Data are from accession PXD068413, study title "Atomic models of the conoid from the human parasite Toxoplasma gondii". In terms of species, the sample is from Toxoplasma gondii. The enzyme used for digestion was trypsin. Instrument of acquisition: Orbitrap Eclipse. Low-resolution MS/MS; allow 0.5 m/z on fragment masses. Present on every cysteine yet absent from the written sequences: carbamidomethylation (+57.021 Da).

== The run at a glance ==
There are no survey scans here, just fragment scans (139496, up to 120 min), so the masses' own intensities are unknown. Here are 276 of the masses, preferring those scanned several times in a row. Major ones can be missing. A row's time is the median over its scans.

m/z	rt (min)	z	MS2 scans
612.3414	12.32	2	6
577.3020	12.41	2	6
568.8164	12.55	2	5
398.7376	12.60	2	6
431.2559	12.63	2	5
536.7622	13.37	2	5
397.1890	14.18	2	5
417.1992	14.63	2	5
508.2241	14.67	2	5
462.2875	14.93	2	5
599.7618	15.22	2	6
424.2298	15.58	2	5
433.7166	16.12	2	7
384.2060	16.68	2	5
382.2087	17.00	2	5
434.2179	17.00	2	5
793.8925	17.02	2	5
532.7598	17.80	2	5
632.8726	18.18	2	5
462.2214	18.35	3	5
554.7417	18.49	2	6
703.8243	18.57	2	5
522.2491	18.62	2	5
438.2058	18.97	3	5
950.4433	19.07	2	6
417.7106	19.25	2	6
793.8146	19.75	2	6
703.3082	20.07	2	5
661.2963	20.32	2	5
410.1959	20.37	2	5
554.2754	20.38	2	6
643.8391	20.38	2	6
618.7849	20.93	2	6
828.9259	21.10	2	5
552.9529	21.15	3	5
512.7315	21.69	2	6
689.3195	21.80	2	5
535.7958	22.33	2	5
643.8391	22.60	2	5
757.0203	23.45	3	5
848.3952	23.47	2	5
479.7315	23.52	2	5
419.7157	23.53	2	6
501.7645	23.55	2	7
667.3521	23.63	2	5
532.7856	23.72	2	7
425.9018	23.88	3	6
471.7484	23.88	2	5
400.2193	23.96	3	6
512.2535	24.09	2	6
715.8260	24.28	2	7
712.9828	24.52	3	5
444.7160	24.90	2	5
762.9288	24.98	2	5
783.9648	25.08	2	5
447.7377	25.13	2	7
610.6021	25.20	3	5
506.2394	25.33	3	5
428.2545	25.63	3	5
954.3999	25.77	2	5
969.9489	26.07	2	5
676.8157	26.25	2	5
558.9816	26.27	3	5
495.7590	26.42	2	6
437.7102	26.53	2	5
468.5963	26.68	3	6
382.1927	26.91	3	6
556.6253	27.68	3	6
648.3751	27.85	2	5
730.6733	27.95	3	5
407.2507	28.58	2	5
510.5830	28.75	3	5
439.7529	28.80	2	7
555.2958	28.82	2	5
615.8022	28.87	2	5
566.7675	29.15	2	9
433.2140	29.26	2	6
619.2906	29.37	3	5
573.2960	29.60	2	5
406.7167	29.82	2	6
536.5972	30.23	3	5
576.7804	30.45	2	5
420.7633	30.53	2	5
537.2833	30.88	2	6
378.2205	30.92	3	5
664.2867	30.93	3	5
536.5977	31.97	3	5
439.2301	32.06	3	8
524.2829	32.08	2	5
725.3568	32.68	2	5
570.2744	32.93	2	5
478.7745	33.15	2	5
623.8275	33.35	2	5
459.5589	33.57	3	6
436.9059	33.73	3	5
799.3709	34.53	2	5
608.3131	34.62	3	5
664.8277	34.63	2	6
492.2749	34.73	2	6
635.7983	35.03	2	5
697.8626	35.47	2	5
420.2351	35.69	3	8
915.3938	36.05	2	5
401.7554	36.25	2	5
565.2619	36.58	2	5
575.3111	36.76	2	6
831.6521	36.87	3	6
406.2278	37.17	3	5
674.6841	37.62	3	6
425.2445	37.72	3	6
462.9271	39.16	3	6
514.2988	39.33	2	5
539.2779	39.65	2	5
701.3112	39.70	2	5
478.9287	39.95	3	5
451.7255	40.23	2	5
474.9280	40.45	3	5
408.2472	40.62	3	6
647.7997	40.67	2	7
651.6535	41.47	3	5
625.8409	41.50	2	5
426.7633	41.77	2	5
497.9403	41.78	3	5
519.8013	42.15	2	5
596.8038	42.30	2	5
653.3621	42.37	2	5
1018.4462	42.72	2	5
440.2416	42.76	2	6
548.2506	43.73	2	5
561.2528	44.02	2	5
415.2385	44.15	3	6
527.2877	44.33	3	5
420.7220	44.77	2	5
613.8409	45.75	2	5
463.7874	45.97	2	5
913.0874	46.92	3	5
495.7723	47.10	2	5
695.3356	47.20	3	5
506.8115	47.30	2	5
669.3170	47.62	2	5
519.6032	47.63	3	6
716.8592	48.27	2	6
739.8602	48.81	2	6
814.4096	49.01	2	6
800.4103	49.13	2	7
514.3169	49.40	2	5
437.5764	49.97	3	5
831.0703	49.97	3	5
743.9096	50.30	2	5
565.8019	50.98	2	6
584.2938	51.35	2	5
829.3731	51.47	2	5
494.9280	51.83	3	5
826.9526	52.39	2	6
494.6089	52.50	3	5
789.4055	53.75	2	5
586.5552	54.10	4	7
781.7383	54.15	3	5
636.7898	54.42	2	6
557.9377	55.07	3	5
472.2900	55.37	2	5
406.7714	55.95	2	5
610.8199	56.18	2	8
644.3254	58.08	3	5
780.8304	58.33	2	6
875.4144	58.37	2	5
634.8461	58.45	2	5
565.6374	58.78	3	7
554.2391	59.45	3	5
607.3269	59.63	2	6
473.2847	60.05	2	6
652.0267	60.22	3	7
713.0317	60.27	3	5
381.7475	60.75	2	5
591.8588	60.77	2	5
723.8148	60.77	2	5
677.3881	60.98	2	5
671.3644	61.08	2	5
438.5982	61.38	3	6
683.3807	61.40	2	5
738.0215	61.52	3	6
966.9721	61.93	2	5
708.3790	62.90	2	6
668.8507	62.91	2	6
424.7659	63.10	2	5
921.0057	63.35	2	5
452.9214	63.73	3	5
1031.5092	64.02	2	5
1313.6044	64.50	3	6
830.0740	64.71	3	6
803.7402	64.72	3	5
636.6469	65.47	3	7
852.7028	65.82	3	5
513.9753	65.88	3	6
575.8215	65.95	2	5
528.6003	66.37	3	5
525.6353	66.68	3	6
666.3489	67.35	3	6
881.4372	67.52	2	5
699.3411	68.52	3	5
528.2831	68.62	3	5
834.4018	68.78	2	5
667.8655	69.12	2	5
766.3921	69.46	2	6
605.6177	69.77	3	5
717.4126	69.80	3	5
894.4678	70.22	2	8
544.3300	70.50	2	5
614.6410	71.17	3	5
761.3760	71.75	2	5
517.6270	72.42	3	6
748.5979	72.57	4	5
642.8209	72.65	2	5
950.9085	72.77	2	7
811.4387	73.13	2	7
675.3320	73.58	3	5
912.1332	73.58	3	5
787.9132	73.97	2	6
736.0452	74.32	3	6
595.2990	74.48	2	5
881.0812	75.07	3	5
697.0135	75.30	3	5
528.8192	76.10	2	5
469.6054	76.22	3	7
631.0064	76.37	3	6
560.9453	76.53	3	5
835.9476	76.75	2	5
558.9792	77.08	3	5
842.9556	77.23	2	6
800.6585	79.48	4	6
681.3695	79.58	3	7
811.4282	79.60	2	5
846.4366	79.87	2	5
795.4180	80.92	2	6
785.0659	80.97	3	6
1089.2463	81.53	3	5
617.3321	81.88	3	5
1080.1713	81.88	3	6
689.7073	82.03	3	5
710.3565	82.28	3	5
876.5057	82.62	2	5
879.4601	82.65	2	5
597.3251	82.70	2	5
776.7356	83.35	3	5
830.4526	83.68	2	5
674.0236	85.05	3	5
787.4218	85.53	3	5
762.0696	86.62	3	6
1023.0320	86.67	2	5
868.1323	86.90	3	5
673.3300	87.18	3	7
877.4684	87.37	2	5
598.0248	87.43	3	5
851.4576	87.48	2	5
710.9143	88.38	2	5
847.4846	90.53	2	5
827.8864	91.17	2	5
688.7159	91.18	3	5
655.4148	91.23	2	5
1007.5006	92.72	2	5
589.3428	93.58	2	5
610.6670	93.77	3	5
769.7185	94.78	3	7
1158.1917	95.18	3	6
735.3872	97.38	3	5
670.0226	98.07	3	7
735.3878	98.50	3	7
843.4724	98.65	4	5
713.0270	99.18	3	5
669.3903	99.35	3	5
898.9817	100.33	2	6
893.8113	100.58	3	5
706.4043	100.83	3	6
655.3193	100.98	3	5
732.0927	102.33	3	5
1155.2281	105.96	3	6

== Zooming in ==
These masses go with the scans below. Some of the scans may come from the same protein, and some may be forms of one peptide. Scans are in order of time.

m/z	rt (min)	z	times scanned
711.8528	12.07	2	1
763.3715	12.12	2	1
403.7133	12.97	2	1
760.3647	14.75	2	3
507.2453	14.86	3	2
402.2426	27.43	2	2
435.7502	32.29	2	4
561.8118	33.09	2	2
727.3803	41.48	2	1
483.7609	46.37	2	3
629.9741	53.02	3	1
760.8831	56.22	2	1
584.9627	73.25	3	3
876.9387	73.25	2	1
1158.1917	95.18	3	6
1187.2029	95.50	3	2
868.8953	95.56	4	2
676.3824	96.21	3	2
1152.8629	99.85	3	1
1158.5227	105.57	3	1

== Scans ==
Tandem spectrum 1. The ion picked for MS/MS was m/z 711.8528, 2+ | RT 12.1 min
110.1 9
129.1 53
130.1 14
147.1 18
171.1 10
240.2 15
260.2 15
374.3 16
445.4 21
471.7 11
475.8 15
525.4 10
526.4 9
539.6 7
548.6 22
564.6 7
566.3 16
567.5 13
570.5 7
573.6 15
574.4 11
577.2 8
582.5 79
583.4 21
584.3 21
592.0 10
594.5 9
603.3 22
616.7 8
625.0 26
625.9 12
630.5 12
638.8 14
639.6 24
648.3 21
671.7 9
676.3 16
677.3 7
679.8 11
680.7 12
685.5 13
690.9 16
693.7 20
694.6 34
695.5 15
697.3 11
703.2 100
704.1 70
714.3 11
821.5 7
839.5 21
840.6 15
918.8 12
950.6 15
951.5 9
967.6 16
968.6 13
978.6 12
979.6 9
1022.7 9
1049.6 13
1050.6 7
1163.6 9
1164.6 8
Putative peptide: (pyro)-QSEKQEQHANLK
Probability correct: 99%
Interpreted peaks:
- 147.1: y(1)
- 260.2: y(2)
- 374.3: y(3)
- 445.4: y(4)
- 582.5: y(5)
- 839.5: y(7)
- 967.6: y(8)
- 548.6: y(9)++
- 584.3: b(5)
- 978.6: b(8)
- 1049.6: b(9)
- 1163.6: b(10)
- 129.1: y(1)-H2O
- 564.6: y(5)-H2O
- 821.5: y(7)-H2O
- 539.6: y(9)-H2O++
- 566.3: b(5)-H2O
- 171.1: a(2)
- 950.6: y(8)-NH3 or a(8)
- 703.2: p-H2O++
- 110.1: H immonium
- 583.4: y(5) 13C
- 979.6: b(8) 13C
- 1050.6: b(9) 13C
- 1164.6: b(10) 13C

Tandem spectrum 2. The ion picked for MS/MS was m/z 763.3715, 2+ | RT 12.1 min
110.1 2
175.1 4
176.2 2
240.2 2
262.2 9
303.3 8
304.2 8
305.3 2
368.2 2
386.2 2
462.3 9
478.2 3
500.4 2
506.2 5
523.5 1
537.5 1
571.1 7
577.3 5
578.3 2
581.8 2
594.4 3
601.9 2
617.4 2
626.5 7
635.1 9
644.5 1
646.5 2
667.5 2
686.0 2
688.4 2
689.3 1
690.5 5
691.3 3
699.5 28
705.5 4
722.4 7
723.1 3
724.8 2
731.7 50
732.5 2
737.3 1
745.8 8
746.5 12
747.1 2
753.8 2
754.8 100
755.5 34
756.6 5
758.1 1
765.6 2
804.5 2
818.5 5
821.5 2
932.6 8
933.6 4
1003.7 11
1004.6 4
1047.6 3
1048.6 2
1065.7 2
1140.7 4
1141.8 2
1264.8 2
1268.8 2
Putative peptide: QEQHANLKDAESR
Probability correct: 99%
Interpreted peaks:
- 175.1: y(1)
- 262.2: y(2)
- 462.3: y(4)
- 705.5: y(6)
- 818.5: y(7)
- 932.6: y(8)
- 1003.7: y(9)
- 1140.7: y(10)
- 571.1: y(10)++
- 635.1: y(11)++
- 699.5: y(12)++
- 386.2: b(3)
- 594.4: b(5)
- 821.5: b(7)
- 1264.8: b(11)
- 688.4: y(6)-NH3
- 240.2: b(2)-H2O
- 368.2: b(3)-H2O
- 506.2: b(4)-NH3
- 691.3: b(6)-NH3
- 804.5: b(7)-NH3
- 1047.6: b(9)-NH3
- 754.8: p-H2O++
- 933.6: y(8) 13C
- 1004.6: y(9) 13C
- 1048.6: b(9)-NH3 13C
- 1141.8: y(10) 13C

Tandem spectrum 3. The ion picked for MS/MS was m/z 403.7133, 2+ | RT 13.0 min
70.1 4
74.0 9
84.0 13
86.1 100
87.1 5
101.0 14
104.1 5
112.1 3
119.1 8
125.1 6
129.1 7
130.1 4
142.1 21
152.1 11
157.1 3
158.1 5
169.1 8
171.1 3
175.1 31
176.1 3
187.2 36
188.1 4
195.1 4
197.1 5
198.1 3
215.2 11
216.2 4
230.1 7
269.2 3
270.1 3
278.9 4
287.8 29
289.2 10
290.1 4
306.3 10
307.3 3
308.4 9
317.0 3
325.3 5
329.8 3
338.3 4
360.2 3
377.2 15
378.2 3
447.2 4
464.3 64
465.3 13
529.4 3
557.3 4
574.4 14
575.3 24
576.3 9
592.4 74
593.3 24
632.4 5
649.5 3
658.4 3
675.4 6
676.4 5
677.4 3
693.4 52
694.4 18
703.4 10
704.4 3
Putative peptide: LTQSAMR
Probability correct: 99%
Interpreted peaks:
- 175.1: y(1)
- 306.3: y(2)
- 377.2: y(3)
- 464.3: y(4)
- 592.4: y(5)
- 693.4: y(6)
- 215.2: b(2)
- 632.4: b(6)
- 157.1: y(1)-H2O
- 158.1: y(1)-NH3
- 289.2: y(2)-NH3
- 360.2: y(3)-NH3
- 447.2: y(4)-NH3
- 574.4: y(5)-H2O
- 575.3: y(5)-NH3
- 287.8: y(5)-H2O++
- 675.4: y(6)-H2O
- 197.1: b(2)-H2O
- 325.3: b(3)-H2O
- 187.2: a(2)
- 104.1: M immonium
- 378.2: y(3) 13C
- 465.3: y(4) 13C
- 576.3: y(5)-NH3 13C
- 593.3: y(5) 13C
- 694.4: y(6) 13C

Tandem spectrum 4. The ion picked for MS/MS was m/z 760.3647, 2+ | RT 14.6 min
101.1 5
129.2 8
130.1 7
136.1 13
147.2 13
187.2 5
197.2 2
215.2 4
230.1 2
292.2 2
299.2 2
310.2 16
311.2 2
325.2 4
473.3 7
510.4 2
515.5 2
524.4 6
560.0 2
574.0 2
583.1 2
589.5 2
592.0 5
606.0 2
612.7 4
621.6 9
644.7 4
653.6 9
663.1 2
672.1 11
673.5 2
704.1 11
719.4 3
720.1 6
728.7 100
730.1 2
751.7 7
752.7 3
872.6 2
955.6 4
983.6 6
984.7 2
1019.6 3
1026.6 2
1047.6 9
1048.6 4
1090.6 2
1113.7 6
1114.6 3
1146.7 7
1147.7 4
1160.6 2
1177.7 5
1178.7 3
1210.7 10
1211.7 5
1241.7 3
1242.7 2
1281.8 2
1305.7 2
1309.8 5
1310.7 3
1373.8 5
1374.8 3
Against scan 3, the neutral mass is about 713.30 Da heavier. Recurring here: that scan's b(2). Shifted by that mass: that scan's y(3) to 1090.6 (y(8) here), y(4) to 1177.7 (y(9) here), y(5) to 1305.7 (y(10) here).
Putative peptide: LTQSAM(ox)RNEYYK
Probability correct: 99%
Interpreted peaks:
- 147.2: y(1)
- 310.2: y(2)
- 473.3: y(3)
- 872.6: y(6)
- 1090.6: y(8)
- 1177.7: y(9)
- 589.5: y(9)++
- 1305.7: y(10)
- 653.6: y(10)++
- 704.1: y(11)++
- 215.2: b(2)
- 1047.6: b(9)
- 1210.7: b(10)
- 1373.8: b(11)
- 129.2: y(1)-H2O
- 292.2: y(2)-H2O
- 1160.6: y(9)-NH3
- 197.2: b(2)-H2O
- 325.2: b(3)-H2O
- 187.2: a(2)
- 136.1: Y immonium
- 1048.6: b(9) 13C
- 1178.7: y(9) 13C
- 1211.7: b(10) 13C
- 1374.8: b(11) 13C

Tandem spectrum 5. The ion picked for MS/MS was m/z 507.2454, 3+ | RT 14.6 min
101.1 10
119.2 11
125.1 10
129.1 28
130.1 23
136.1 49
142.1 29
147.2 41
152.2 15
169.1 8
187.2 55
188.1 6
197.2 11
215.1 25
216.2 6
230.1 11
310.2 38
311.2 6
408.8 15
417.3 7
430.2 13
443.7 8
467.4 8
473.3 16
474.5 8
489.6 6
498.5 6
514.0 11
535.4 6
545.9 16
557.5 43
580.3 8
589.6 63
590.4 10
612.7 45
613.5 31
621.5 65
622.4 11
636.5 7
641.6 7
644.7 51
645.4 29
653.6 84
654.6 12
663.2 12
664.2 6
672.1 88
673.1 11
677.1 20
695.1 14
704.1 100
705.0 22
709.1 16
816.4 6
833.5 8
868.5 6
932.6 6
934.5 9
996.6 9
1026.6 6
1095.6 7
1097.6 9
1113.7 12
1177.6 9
Same neutral mass as scan 4, in a different charge state and at about the same time. Recurring here: that scan's b(2), y(1), y(2), y(3), y(9), y(9)++, y(10)++ and y(11)++.
Putative peptide: LTQSAM(ox)RNEYYK
Probability correct: 99%
Interpreted peaks:
- 147.2: y(1)
- 310.2: y(2)
- 473.3: y(3)
- 545.9: y(8)++
- 1177.6: y(9)
- 589.6: y(9)++
- 653.6: y(10)++
- 704.1: y(11)++
- 215.1: b(2)
- 430.2: b(4)
- 129.1: y(1)-H2O
- 580.3: y(9)-H2O++
- 197.2: b(2)-H2O
- 187.2: a(2)
- 136.1: Y immonium

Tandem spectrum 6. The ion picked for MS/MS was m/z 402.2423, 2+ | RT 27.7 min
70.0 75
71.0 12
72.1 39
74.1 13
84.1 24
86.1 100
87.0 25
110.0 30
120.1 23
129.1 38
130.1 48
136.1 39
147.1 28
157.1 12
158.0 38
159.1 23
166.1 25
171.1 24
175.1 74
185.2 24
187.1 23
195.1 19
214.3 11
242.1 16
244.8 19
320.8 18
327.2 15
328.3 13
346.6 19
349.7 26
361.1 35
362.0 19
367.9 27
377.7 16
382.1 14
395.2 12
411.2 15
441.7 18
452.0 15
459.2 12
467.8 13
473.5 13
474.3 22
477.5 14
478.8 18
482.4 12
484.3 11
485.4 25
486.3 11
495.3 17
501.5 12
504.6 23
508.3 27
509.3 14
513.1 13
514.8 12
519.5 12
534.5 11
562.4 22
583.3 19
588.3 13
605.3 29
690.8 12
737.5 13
Putative peptide: no peptide assigned

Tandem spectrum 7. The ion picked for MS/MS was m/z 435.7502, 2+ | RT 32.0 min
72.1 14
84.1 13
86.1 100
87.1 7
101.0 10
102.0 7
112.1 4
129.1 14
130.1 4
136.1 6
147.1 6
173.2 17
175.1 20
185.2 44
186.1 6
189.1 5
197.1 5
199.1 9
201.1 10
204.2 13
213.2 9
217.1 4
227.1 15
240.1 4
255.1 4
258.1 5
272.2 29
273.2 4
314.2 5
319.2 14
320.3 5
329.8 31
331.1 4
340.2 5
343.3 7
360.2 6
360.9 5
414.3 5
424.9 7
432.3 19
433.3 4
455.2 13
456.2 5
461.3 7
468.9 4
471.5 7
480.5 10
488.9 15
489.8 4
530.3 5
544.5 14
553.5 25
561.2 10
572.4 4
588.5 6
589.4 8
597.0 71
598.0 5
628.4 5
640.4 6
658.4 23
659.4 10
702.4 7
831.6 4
Putative peptide: no confident match

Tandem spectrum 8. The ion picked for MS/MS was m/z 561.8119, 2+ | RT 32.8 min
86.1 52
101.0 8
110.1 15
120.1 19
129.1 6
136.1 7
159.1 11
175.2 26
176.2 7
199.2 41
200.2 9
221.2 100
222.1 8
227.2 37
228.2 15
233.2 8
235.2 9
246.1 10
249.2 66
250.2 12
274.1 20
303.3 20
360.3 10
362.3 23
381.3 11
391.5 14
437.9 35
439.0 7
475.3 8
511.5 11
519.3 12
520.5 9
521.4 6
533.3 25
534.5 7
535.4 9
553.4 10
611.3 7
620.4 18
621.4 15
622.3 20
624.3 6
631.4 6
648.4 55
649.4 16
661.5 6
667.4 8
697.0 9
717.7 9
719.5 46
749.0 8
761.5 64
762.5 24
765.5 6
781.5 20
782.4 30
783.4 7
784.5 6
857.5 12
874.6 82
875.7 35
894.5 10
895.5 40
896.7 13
Putative peptide: TFLLDTEKR
Probability correct: 99%
Interpreted peaks:
- 175.2: y(1)
- 303.3: y(2)
- 533.3: y(4)
- 648.4: y(5)
- 761.5: y(6)
- 381.3: y(6)++
- 874.6: y(7)
- 437.9: y(7)++
- 511.5: y(8)++
- 249.2: b(2)
- 362.3: b(3)
- 475.3: b(4)
- 631.4: y(5)-NH3
- 857.5: y(7)-NH3
- 221.2: a(2)
- 86.1: L/I immonium
- 120.1: F immonium
- 534.5: y(4) 13C
- 649.4: y(5) 13C
- 762.5: y(6) 13C
- 875.7: y(7) 13C

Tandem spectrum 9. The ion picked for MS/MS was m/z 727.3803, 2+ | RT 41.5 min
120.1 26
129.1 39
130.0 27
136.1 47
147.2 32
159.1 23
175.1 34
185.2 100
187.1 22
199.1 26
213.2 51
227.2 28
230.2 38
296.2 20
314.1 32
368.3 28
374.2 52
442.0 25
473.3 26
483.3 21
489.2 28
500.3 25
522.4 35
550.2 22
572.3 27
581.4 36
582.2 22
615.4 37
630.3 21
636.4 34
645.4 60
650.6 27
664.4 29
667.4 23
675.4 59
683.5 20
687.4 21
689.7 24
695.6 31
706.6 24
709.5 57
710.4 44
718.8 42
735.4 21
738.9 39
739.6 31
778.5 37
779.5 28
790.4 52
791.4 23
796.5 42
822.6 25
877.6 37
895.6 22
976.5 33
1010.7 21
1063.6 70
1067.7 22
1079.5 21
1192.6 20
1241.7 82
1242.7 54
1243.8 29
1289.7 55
Putative peptide: IVSSGSTIQGFETK
Probability correct: 99%
Interpreted peaks:
- 147.2: y(1)
- 581.4: y(5)
- 709.5: y(6)
- 822.6: y(7)
- 1010.7: y(9)
- 1067.7: y(10)
- 1241.7: y(12)
- 213.2: b(2)
- 129.1: y(1)-H2O
- 1289.7: b(13)-H2O
- 185.2: a(2)
- 718.8: p-H2O++
- 120.1: F immonium
- 1242.7: y(12) 13C

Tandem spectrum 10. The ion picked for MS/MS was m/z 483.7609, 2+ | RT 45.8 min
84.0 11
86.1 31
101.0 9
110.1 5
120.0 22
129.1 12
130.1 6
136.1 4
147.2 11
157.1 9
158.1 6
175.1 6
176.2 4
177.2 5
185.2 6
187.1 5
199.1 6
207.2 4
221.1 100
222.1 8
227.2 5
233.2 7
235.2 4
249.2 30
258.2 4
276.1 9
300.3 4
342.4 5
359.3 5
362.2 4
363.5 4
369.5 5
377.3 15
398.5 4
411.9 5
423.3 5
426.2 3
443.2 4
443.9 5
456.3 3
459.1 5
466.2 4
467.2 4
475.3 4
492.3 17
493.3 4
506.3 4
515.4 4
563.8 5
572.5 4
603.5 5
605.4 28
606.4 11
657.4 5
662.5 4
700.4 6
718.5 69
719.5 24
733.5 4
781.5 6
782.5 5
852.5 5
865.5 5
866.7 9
Against scan 8, this peptide measures about 156.10 Da lighter. Recurring here: that scan's b(2) and b(3). Moved by the same mass: scan 8's y(2) to 147.2 (y(1) here), y(4) to 377.3 (y(3) here), y(5) to 492.3 (y(4) here), y(6) to 605.4 (y(5) here), y(7) to 718.5 (y(6) here).
Putative peptide: TFLLDTEK
Probability correct: 99%
Interpreted peaks:
- 147.2: y(1)
- 276.1: y(2)
- 377.3: y(3)
- 492.3: y(4)
- 605.4: y(5)
- 718.5: y(6)
- 865.5: y(7)
- 249.2: b(2)
- 362.2: b(3)
- 129.1: y(1)-H2O
- 258.2: y(2)-H2O
- 359.3: y(3)-H2O
- 700.4: y(6)-H2O
- 221.1: a(2)
- 86.1: L/I immonium
- 120.0: F immonium
- 493.3: y(4) 13C
- 606.4: y(5) 13C
- 719.5: y(6) 13C

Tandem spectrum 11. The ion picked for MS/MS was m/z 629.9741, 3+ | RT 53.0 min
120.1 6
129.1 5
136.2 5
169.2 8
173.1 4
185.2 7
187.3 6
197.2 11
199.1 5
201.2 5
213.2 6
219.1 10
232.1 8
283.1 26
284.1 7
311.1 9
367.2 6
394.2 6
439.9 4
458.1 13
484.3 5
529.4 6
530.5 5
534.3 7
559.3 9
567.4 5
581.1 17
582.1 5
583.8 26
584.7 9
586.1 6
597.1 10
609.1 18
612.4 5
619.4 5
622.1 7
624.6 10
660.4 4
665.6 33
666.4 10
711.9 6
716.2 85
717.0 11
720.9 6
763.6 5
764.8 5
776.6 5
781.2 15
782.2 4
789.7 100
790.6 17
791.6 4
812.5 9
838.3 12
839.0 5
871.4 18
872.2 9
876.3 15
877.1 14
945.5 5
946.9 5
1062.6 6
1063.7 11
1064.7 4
Putative peptide: M(ox)YFTYVVRPGEAPEGR
Probability correct: 99%
Interpreted peaks:
- 232.1: y(2)
- 529.4: y(5)
- 812.5: y(8)
- 534.3: y(10)++
- 583.8: y(11)++
- 665.6: y(12)++
- 789.7: y(14)++
- 871.4: y(15)++
- 581.1: y(15)+++
- 311.1: b(2)
- 559.3: b(4)
- 283.1: a(2)
- 458.1: y(4) or b(3)
- 716.2: y(13)++ or b(12)++
- 136.2: Y immonium

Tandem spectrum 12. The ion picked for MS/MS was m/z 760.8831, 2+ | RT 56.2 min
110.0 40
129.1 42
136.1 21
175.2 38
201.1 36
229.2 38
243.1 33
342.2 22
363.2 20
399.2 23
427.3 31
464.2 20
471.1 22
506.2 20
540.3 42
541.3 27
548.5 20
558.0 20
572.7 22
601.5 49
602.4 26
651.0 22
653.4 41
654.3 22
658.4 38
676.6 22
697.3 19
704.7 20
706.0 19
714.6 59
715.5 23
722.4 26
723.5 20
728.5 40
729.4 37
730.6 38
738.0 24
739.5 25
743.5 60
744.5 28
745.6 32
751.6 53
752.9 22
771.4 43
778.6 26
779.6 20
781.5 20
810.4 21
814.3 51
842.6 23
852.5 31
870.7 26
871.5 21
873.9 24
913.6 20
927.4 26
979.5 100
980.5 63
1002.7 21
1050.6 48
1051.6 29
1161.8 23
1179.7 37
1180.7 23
Putative peptide: EVLEAPTQFTTER
Probability correct: 99%
Interpreted peaks:
- 175.2: y(1)
- 506.2: y(4)
- 653.4: y(5)
- 781.5: y(6)
- 979.5: y(8)
- 1050.6: y(9)
- 1179.7: y(10)
- 229.2: b(2)
- 342.2: b(3)
- 722.4: b(7)-H2O
- 201.1: a(2)
- 751.6: p-H2O++
- 654.3: y(5) 13C
- 980.5: y(8) 13C
- 1051.6: y(9) 13C
- 1180.7: y(10) 13C

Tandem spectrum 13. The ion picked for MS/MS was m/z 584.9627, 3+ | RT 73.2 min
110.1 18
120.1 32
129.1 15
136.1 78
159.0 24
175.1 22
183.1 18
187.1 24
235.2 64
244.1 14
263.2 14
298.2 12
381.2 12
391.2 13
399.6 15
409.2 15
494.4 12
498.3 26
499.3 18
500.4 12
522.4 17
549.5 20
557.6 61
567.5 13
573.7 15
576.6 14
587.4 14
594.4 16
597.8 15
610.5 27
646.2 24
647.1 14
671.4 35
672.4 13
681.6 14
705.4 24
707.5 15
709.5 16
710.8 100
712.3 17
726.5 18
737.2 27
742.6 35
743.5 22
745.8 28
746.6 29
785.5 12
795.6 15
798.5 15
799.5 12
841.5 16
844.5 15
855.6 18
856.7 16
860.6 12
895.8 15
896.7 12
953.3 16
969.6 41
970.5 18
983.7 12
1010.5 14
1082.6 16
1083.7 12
Putative peptide: YVEAAHIQGLSFFDR
Probability correct: 99%
Interpreted peaks:
- 175.1: y(1)
- 841.5: y(7)
- 610.5: y(10)++
- 646.2: y(11)++
- 681.6: y(12)++
- 795.6: y(14)++
- 263.2: b(2)
- 235.2: a(2)
- 671.4: y(5) or b(6)
- 969.6: y(8) or b(9)
- 1082.6: y(9) or b(10)
- 110.1: H immonium
- 120.1: F immonium
- 136.1: Y immonium

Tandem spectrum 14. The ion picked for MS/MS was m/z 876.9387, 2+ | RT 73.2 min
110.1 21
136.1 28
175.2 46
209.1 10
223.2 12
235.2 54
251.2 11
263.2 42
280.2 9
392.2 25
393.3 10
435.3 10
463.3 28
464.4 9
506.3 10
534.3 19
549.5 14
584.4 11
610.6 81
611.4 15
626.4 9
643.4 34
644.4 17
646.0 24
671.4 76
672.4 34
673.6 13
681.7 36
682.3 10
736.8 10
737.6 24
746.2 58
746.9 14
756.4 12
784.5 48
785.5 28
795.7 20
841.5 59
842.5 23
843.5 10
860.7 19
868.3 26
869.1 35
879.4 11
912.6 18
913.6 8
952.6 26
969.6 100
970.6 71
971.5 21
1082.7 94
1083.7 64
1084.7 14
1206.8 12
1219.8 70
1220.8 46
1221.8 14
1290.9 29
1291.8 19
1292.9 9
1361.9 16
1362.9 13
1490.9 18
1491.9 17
Same neutral mass as scan 13, at another charge and at about the same time. Shared peaks include scan 13's b(2), y(1), y(7), y(10)++, y(11)++, y(12)++ and y(14)++.
Putative peptide: YVEAAHIQGLSFFDR
Probability correct: 99%
Interpreted peaks:
- 175.2: y(1)
- 584.4: y(4)
- 841.5: y(7)
- 969.6: y(8)
- 1082.7: y(9)
- 1219.8: y(10)
- 610.6: y(10)++
- 1290.9: y(11)
- 646.0: y(11)++
- 1361.9: y(12)
- 681.7: y(12)++
- 1490.9: y(13)
- 746.2: y(13)++
- 795.7: y(14)++
- 263.2: b(2)
- 392.2: b(3)
- 463.3: b(4)
- 534.3: b(5)
- 912.6: b(8)
- 235.2: a(2)
- 435.3: a(4)
- 506.3: a(5)
- 643.4: a(6)
- 671.4: y(5) or b(6)
- 784.5: y(6) or b(7)
- 952.6: b(9)-NH3 or y(8)-NH3
- 868.3: p-H2O++
- 110.1: H immonium
- 464.4: b(4) 13C
- 842.5: y(7) 13C
- 913.6: b(8) 13C
- 970.6: y(8) 13C
- 1083.7: y(9) 13C
- 1220.8: y(10) 13C
- 1291.8: y(11) 13C
- 1362.9: y(12) 13C
- 1491.9: y(13) 13C

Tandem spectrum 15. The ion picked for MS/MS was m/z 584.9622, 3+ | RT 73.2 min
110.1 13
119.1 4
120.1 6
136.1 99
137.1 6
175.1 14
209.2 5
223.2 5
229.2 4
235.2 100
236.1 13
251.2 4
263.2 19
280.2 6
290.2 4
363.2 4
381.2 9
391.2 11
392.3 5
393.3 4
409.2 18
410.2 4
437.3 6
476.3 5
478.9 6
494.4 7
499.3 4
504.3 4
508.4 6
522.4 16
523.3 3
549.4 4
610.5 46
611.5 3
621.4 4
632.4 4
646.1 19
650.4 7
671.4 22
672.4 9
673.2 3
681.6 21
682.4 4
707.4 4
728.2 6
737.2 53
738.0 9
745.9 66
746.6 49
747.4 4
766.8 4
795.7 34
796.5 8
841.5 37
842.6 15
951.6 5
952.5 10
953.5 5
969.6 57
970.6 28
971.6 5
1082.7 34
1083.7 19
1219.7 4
The same precursor as scan 13 and at about the same time. Recurring here: that scan's b(2), y(1), y(7), y(10)++, y(11)++, y(12)++ and y(14)++.
Putative peptide: YVEAAHIQGLSFFDR
Probability correct: 99%
Interpreted peaks:
- 175.1: y(1)
- 290.2: y(2)
- 437.3: y(3)
- 841.5: y(7)
- 1219.7: y(10)
- 610.5: y(10)++
- 646.1: y(11)++
- 681.6: y(12)++
- 745.9: y(13)++
- 795.7: y(14)++
- 263.2: b(2)
- 737.2: y(13)-H2O++
- 235.2: a(2)
- 671.4: y(5) or b(6)
- 952.5: y(8)-NH3 or b(9)-NH3
- 969.6: y(8) or b(9)
- 1082.7: y(9) or b(10)
- 110.1: H immonium
- 120.1: F immonium
- 136.1: Y immonium
- 842.6: y(7) 13C

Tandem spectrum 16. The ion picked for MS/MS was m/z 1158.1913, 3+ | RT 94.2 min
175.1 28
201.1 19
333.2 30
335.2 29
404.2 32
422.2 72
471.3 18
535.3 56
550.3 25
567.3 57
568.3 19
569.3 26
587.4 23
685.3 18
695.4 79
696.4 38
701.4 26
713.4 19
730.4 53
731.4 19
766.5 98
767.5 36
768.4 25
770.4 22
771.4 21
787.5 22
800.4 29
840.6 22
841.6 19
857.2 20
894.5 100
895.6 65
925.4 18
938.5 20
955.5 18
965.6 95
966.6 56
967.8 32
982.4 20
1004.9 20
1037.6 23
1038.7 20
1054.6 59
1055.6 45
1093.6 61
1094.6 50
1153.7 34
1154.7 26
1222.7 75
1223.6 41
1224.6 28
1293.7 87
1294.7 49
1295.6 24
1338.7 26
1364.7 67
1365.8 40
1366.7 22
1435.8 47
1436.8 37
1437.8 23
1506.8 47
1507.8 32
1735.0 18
Putative peptide: NAM(ox)AYYGPAVVNADGEVDIAAAAEQAQACLSCR
Probability correct: 99%
Interpreted peaks:
- 175.1: y(1)
- 335.2: y(2)
- 422.2: y(3)
- 535.3: y(4)
- 695.4: y(5)
- 766.5: y(6)
- 894.5: y(7)
- 965.6: y(8)
- 1093.6: y(9)
- 1222.7: y(10)
- 1293.7: y(11)
- 1364.7: y(12)
- 1435.8: y(13)
- 1506.8: y(14)
- 1735.0: y(16)
- 982.4: y(18)++
- 333.2: b(3)
- 404.2: b(4)
- 567.3: b(5)
- 730.4: b(6)
- 787.5: b(7)
- 955.5: b(9)
- 1054.6: b(10)
- 1153.7: b(11)
- 1338.7: b(13)
- 550.3: b(5)-NH3
- 713.4: b(6)-NH3
- 770.4: b(7)-NH3
- 938.5: b(9)-NH3
- 1037.6: b(10)-NH3
- 568.3: b(5) 13C
- 696.4: y(5) 13C
- 731.4: b(6) 13C
- 767.5: y(6) 13C
- 895.6: y(7) 13C
- 966.6: y(8) 13C
- 1055.6: b(10) 13C
- 1094.6: y(9) 13C
- 1154.7: b(11) 13C
- 1223.6: y(10) 13C
- 1294.7: y(11) 13C
- 1365.8: y(12) 13C
- 1436.8: y(13) 13C
- 1507.8: y(14) 13C

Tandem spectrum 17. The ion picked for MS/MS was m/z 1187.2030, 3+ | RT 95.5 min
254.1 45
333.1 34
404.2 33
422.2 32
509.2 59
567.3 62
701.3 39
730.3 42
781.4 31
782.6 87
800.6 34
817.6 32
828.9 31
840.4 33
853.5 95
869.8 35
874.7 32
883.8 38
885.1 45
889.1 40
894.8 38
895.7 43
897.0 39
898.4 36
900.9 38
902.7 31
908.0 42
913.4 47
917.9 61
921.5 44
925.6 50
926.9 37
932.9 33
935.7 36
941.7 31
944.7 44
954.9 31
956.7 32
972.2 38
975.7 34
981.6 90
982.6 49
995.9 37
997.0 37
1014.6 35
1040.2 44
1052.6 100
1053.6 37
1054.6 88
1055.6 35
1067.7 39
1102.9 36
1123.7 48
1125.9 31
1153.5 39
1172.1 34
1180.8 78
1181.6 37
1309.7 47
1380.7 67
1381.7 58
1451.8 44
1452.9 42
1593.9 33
Against scan 16, the neutral mass is about 87.04 Da heavier. The peaks in common include that scan's b(4), b(5), b(6) and b(10). Moved by the same mass: that scan's y(2) to 422.2 (y(3) here), y(3) to 509.2 (y(4) here), y(5) to 782.6 (y(6) here), y(6) to 853.5 (y(7) here), y(7) to 981.6 (y(8) here).
Putative peptide: NAM(ox)AYYGPAVVNADGEVDIAAAAEQAQACLSCRS
Probability correct: 99%
Interpreted peaks:
- 422.2: y(3)
- 509.2: y(4)
- 782.6: y(6)
- 853.5: y(7)
- 981.6: y(8)
- 1052.6: y(9)
- 1180.8: y(10)
- 1309.7: y(11)
- 1380.7: y(12)
- 1451.8: y(13)
- 1593.9: y(15)
- 404.2: b(4)
- 567.3: b(5)
- 730.3: b(6)
- 1054.6: b(10)
- 982.6: y(8) 13C
- 1053.6: y(9) 13C
- 1055.6: b(10) 13C
- 1381.7: y(12) 13C
- 1452.9: y(13) 13C

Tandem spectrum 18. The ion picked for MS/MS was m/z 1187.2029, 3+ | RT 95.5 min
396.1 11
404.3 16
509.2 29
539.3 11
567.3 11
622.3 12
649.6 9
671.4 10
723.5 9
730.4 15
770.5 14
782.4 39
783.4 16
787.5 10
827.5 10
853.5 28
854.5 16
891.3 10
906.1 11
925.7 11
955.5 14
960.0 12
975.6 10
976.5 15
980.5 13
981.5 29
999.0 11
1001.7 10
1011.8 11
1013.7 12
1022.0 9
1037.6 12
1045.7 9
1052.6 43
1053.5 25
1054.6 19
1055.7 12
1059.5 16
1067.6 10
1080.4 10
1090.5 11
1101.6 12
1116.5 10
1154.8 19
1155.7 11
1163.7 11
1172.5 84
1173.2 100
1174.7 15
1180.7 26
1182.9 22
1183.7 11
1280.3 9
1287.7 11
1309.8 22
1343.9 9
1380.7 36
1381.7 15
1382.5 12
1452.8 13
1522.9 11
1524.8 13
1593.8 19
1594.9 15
Same precursor as scan 17 and at about the same time. The peaks in common include scan 17's y(6), y(7), y(8), y(9), y(10), y(11), y(12) and y(15).
Putative peptide: NAM(ox)AYYGPAVVNADGEVDIAAAAEQAQACLSCRS
Probability correct: 99%
Interpreted peaks:
- 509.2: y(4)
- 622.3: y(5)
- 782.4: y(6)
- 853.5: y(7)
- 981.5: y(8)
- 1052.6: y(9)
- 1180.7: y(10)
- 1309.8: y(11)
- 1380.7: y(12)
- 1522.9: y(14)
- 1593.8: y(15)
- 567.3: b(5)
- 730.4: b(6)
- 787.5: b(7)
- 955.5: b(9)
- 1090.5: b(22)++
- 1037.6: b(10)-NH3
- 404.3: b(4) or y(3)-H2O
- 783.4: y(6) 13C
- 854.5: y(7) 13C
- 1053.5: y(9) 13C
- 1381.7: y(12) 13C
- 1594.9: y(15) 13C

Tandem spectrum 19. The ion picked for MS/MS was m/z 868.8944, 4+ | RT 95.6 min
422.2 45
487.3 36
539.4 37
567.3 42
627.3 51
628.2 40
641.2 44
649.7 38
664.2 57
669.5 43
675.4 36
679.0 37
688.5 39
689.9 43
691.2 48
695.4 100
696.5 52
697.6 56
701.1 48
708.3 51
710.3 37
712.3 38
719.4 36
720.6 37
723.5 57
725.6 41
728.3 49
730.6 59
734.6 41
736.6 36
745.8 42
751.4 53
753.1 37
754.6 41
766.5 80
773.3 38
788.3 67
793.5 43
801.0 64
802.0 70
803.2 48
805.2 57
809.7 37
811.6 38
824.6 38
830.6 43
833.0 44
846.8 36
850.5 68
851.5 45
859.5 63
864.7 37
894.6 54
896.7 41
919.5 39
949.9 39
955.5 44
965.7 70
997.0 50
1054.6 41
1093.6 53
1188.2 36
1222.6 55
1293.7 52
Same neutral mass as scan 16, at another charge. The peaks in common include scan 16's y(3), y(5), y(6), y(7), y(8), y(9), y(10) and y(11).
Putative peptide: NAM(ox)AYYGPAVVNADGEVDIAAAAEQAQACLSCR
Probability correct: 90%
Interpreted peaks:
- 422.2: y(3)
- 695.4: y(5)
- 766.5: y(6)
- 894.6: y(7)
- 965.7: y(8)
- 1093.6: y(9)
- 1222.6: y(10)
- 1293.7: y(11)
- 567.3: b(5)
- 955.5: b(9)
- 1054.6: b(10)
- 864.7: p-H2O++++
- 696.5: y(5) 13C

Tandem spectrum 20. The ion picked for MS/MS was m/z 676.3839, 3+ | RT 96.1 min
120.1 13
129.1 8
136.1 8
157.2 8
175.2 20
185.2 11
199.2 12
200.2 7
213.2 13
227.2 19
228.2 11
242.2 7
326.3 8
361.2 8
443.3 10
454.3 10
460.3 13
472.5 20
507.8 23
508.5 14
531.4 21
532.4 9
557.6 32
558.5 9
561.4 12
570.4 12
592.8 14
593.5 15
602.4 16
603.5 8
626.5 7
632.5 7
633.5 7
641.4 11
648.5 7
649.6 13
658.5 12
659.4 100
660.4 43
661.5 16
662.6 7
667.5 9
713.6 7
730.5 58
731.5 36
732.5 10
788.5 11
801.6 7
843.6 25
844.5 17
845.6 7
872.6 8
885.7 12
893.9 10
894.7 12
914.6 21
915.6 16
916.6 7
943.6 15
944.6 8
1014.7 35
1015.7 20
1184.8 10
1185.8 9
Putative peptide: LLVQPSYAAAVAIAGAAVADR
Probability correct: 99%
Interpreted peaks:
- 175.2: y(1)
- 361.2: y(3)
- 460.3: y(4)
- 531.4: y(5)
- 602.4: y(6)
- 659.4: y(7)
- 730.5: y(8)
- 843.6: y(9)
- 914.6: y(10)
- 227.2: b(2)
- 326.3: b(3)
- 454.3: b(4)
- 801.6: b(7)
- 872.6: b(8)
- 943.6: b(9)
- 472.5: b(9)++
- 1014.7: b(10)
- 557.6: b(11)++
- 1184.8: b(12)
- 649.6: b(13)++
- 157.2: y(1)-H2O
- 443.3: y(4)-NH3
- 199.2: a(2)
- 507.8: b(10)++ or y(11)++
- 136.1: Y immonium
- 532.4: y(5) 13C
- 603.5: y(6) 13C
- 660.4: y(7) 13C
- 731.5: y(8) 13C
- 844.5: y(9) 13C
- 944.6: b(9) 13C
- 1015.7: b(10) 13C
- 1185.8: b(12) 13C

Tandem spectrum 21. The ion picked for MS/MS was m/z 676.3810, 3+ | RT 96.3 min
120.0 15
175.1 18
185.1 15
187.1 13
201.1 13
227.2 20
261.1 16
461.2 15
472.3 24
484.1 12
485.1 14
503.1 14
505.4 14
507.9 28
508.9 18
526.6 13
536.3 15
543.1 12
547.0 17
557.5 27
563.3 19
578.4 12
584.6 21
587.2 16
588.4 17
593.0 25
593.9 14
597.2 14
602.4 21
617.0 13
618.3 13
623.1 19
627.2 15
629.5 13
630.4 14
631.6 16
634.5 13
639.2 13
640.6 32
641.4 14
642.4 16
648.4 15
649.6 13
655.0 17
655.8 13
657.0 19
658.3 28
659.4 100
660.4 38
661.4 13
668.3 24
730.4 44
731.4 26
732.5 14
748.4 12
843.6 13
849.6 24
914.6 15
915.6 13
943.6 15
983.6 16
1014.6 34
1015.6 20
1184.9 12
Same precursor as scan 20 and at about the same time. Recurring here: that scan's b(10), b(11)++, y(1), y(6), y(7), y(8), y(9) and y(10).
Putative peptide: LLVQPSYAAAVAIAGAAVADR
Probability correct: 99%
Interpreted peaks:
- 175.1: y(1)
- 602.4: y(6)
- 659.4: y(7)
- 730.4: y(8)
- 843.6: y(9)
- 914.6: y(10)
- 543.1: y(12)++
- 578.4: y(13)++
- 227.2: b(2)
- 943.6: b(9)
- 1014.6: b(10)
- 557.5: b(11)++
- 593.0: b(12)++
- 642.4: y(7)-NH3
- 640.6: b(13)-H2O++
- 660.4: y(7) 13C
- 731.4: y(8) 13C
- 1015.6: b(10) 13C

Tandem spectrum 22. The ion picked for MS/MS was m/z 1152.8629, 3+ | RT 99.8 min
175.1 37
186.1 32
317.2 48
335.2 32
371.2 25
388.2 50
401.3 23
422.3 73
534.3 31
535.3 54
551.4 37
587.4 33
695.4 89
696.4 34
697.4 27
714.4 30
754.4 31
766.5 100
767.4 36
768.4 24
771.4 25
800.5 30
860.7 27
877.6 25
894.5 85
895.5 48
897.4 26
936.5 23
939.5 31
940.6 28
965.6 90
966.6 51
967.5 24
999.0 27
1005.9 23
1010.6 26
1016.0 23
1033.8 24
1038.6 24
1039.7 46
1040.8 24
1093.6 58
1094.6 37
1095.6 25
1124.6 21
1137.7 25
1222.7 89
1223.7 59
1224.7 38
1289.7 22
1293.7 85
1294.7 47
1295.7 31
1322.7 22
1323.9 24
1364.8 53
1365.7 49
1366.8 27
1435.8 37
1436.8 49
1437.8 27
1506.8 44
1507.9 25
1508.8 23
Relative to scan 19, this peptide measures about 15.98 Da lighter. Recurring here: scan 19's y(3), y(5), y(6), y(7), y(8), y(9), y(10) and y(11). Shifted by that mass: scan 19's b(5) to 551.4, b(9) to 939.5, b(10) to 1038.6.
Putative peptide: NAMAYYGPAVVNADGEVDIAAAAEQAQACLSCR
Probability correct: 99%
Interpreted peaks:
- 175.1: y(1)
- 335.2: y(2)
- 422.3: y(3)
- 535.3: y(4)
- 695.4: y(5)
- 766.5: y(6)
- 894.5: y(7)
- 965.6: y(8)
- 1093.6: y(9)
- 1222.7: y(10)
- 1293.7: y(11)
- 1364.8: y(12)
- 1435.8: y(13)
- 1506.8: y(14)
- 186.1: b(2)
- 317.2: b(3)
- 388.2: b(4)
- 551.4: b(5)
- 714.4: b(6)
- 771.4: b(7)
- 939.5: b(9)
- 1038.6: b(10)
- 1137.7: b(11)
- 1322.7: b(13)
- 371.2: b(4)-NH3
- 1010.6: y(19)++ or a(10)
- 696.4: y(5) 13C
- 767.4: y(6) 13C
- 895.5: y(7) 13C
- 966.6: y(8) 13C
- 1094.6: y(9) 13C
- 1223.7: y(10) 13C
- 1294.7: y(11) 13C
- 1365.7: y(12) 13C
- 1507.9: y(14) 13C

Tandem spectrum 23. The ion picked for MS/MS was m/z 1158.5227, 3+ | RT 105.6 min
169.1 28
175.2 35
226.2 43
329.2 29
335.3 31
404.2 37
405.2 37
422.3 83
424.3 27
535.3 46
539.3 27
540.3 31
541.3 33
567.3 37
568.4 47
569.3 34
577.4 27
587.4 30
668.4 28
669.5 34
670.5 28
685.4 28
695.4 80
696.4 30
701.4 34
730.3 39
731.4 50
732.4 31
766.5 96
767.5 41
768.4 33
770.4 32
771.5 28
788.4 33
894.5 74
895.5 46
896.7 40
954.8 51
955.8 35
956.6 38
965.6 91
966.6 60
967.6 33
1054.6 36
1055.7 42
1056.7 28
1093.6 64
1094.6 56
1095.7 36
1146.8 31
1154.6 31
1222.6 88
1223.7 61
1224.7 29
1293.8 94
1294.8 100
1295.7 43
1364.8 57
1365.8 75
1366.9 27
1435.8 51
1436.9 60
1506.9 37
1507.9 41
Compared with scan 16, the neutral mass is about 0.99 Da heavier. The peaks in common include scan 16's y(7), y(8), y(9), y(10), y(11), y(12), y(13) and y(14).
Putative peptide: N(deam)AM(ox)AYYGPAVVNADGEVDIAAAAEQAQACLSCR
Probability correct: 55%
Next best: NAM(ox)AYYGPAVVNADGEVDIAAAAEQAQACLSCR picked at isotope +1 [20%]; NAM(ox)AYYGPAVVN(deam)ADGEVDIAAAAEQAQACLSCR [5%]
Interpreted peaks, assuming the first:
- 175.2: y(1)
- 335.3: y(2)
- 422.3: y(3)
- 535.3: y(4)
- 695.4: y(5)
- 766.5: y(6)
- 894.5: y(7)
- 965.6: y(8)
- 1093.6: y(9)
- 1222.6: y(10)
- 1293.8: y(11)
- 1364.8: y(12)
- 1435.8: y(13)
- 1506.9: y(14)
- 405.2: b(4)
- 568.4: b(5)
- 731.4: b(6)
- 788.4: b(7)
- 1154.6: b(11)
- 169.1: b(2)-H2O
- 770.4: b(7)-H2O
- 1055.7: b(21)++ or b(10)
- 696.4: y(5) 13C
- 732.4: b(6) 13C
- 767.5: y(6) 13C
- 895.5: y(7) 13C
- 966.6: y(8) 13C
- 1223.7: y(10) 13C
- 1507.9: y(14) 13C

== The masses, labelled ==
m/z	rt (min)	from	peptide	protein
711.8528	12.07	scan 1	(pyro)-QSEKQEQHANLK	Uncharacterized protein (A0A7J6K1I1)
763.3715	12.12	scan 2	QEQHANLKDAESR	Uncharacterized protein (A0A7J6K1I1)
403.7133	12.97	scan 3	LTQSAMR	GAPM1a (A0A125YZ77)
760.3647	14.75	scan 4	LTQSAM(ox)RNEYYK	GAPM1a (A0A125YZ77)
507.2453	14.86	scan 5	LTQSAM(ox)RNEYYK	GAPM1a (A0A125YZ77)
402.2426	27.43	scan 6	unlabelled	-
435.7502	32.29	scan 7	unlabelled	-
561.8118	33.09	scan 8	TFLLDTEKR	Uncharacterized protein (A0A7J6K1I1)
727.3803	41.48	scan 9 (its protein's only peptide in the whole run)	IVSSGSTIQGFETK	Uncharacterized protein (A0A125YM20) (rests on one peptide)
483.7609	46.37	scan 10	TFLLDTEK	Uncharacterized protein (A0A7J6K1I1)
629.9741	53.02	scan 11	M(ox)YFTYVVRPGEAPEGR	GAPM1a (A0A125YZ77)
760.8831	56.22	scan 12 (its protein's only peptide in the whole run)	EVLEAPTQFTTER	Peptidase M16 inactive domain-containing protein (S8FAF2) (rests on one peptide)
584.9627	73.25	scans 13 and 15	YVEAAHIQGLSFFDR	Uncharacterized protein (A0A7J6K1I1)
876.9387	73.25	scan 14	YVEAAHIQGLSFFDR	Uncharacterized protein (A0A7J6K1I1)
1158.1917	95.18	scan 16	NAM(ox)AYYGPAVVNADGEVDIAAAAEQAQACLSCR	GAPM1a (A0A125YZ77)
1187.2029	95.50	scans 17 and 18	NAM(ox)AYYGPAVVNADGEVDIAAAAEQAQACLSCRS	GAPM1a (A0A125YZ77)
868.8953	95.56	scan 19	NAM(ox)AYYGPAVVNADGEVDIAAAAEQAQACLSCR	GAPM1a (A0A125YZ77)
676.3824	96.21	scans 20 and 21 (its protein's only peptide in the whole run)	LLVQPSYAAAVAIAGAAVADR	Transmembrane protein (S8F3Z0) (rests on one peptide)
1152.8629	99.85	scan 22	NAMAYYGPAVVNADGEVDIAAAAEQAQACLSCR	GAPM1a (A0A125YZ77)
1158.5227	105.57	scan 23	N(deam)AM(ox)AYYGPAVVNADGEVDIAAAAEQAQACLSCR (modification uncertain)	GAPM1a (A0A125YZ77)

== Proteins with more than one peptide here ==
- Scans 1, 2, 8, 10, 13, 14 and 15: 5 peptides of Uncharacterized protein (TGRH88_045860, A0A7J6K1I1). These scans cover residues 221-229, 246-262 and 270-284 of its 333 residues.
- Scans 3, 4, 5, 11, 16, 17, 18, 19, 22 and 23: 5 peptides of GAPM1a (TGME49_202500, A0A125YZ77). These scans cover residues 1-16, 258-269 and 272-305 of its 305 residues.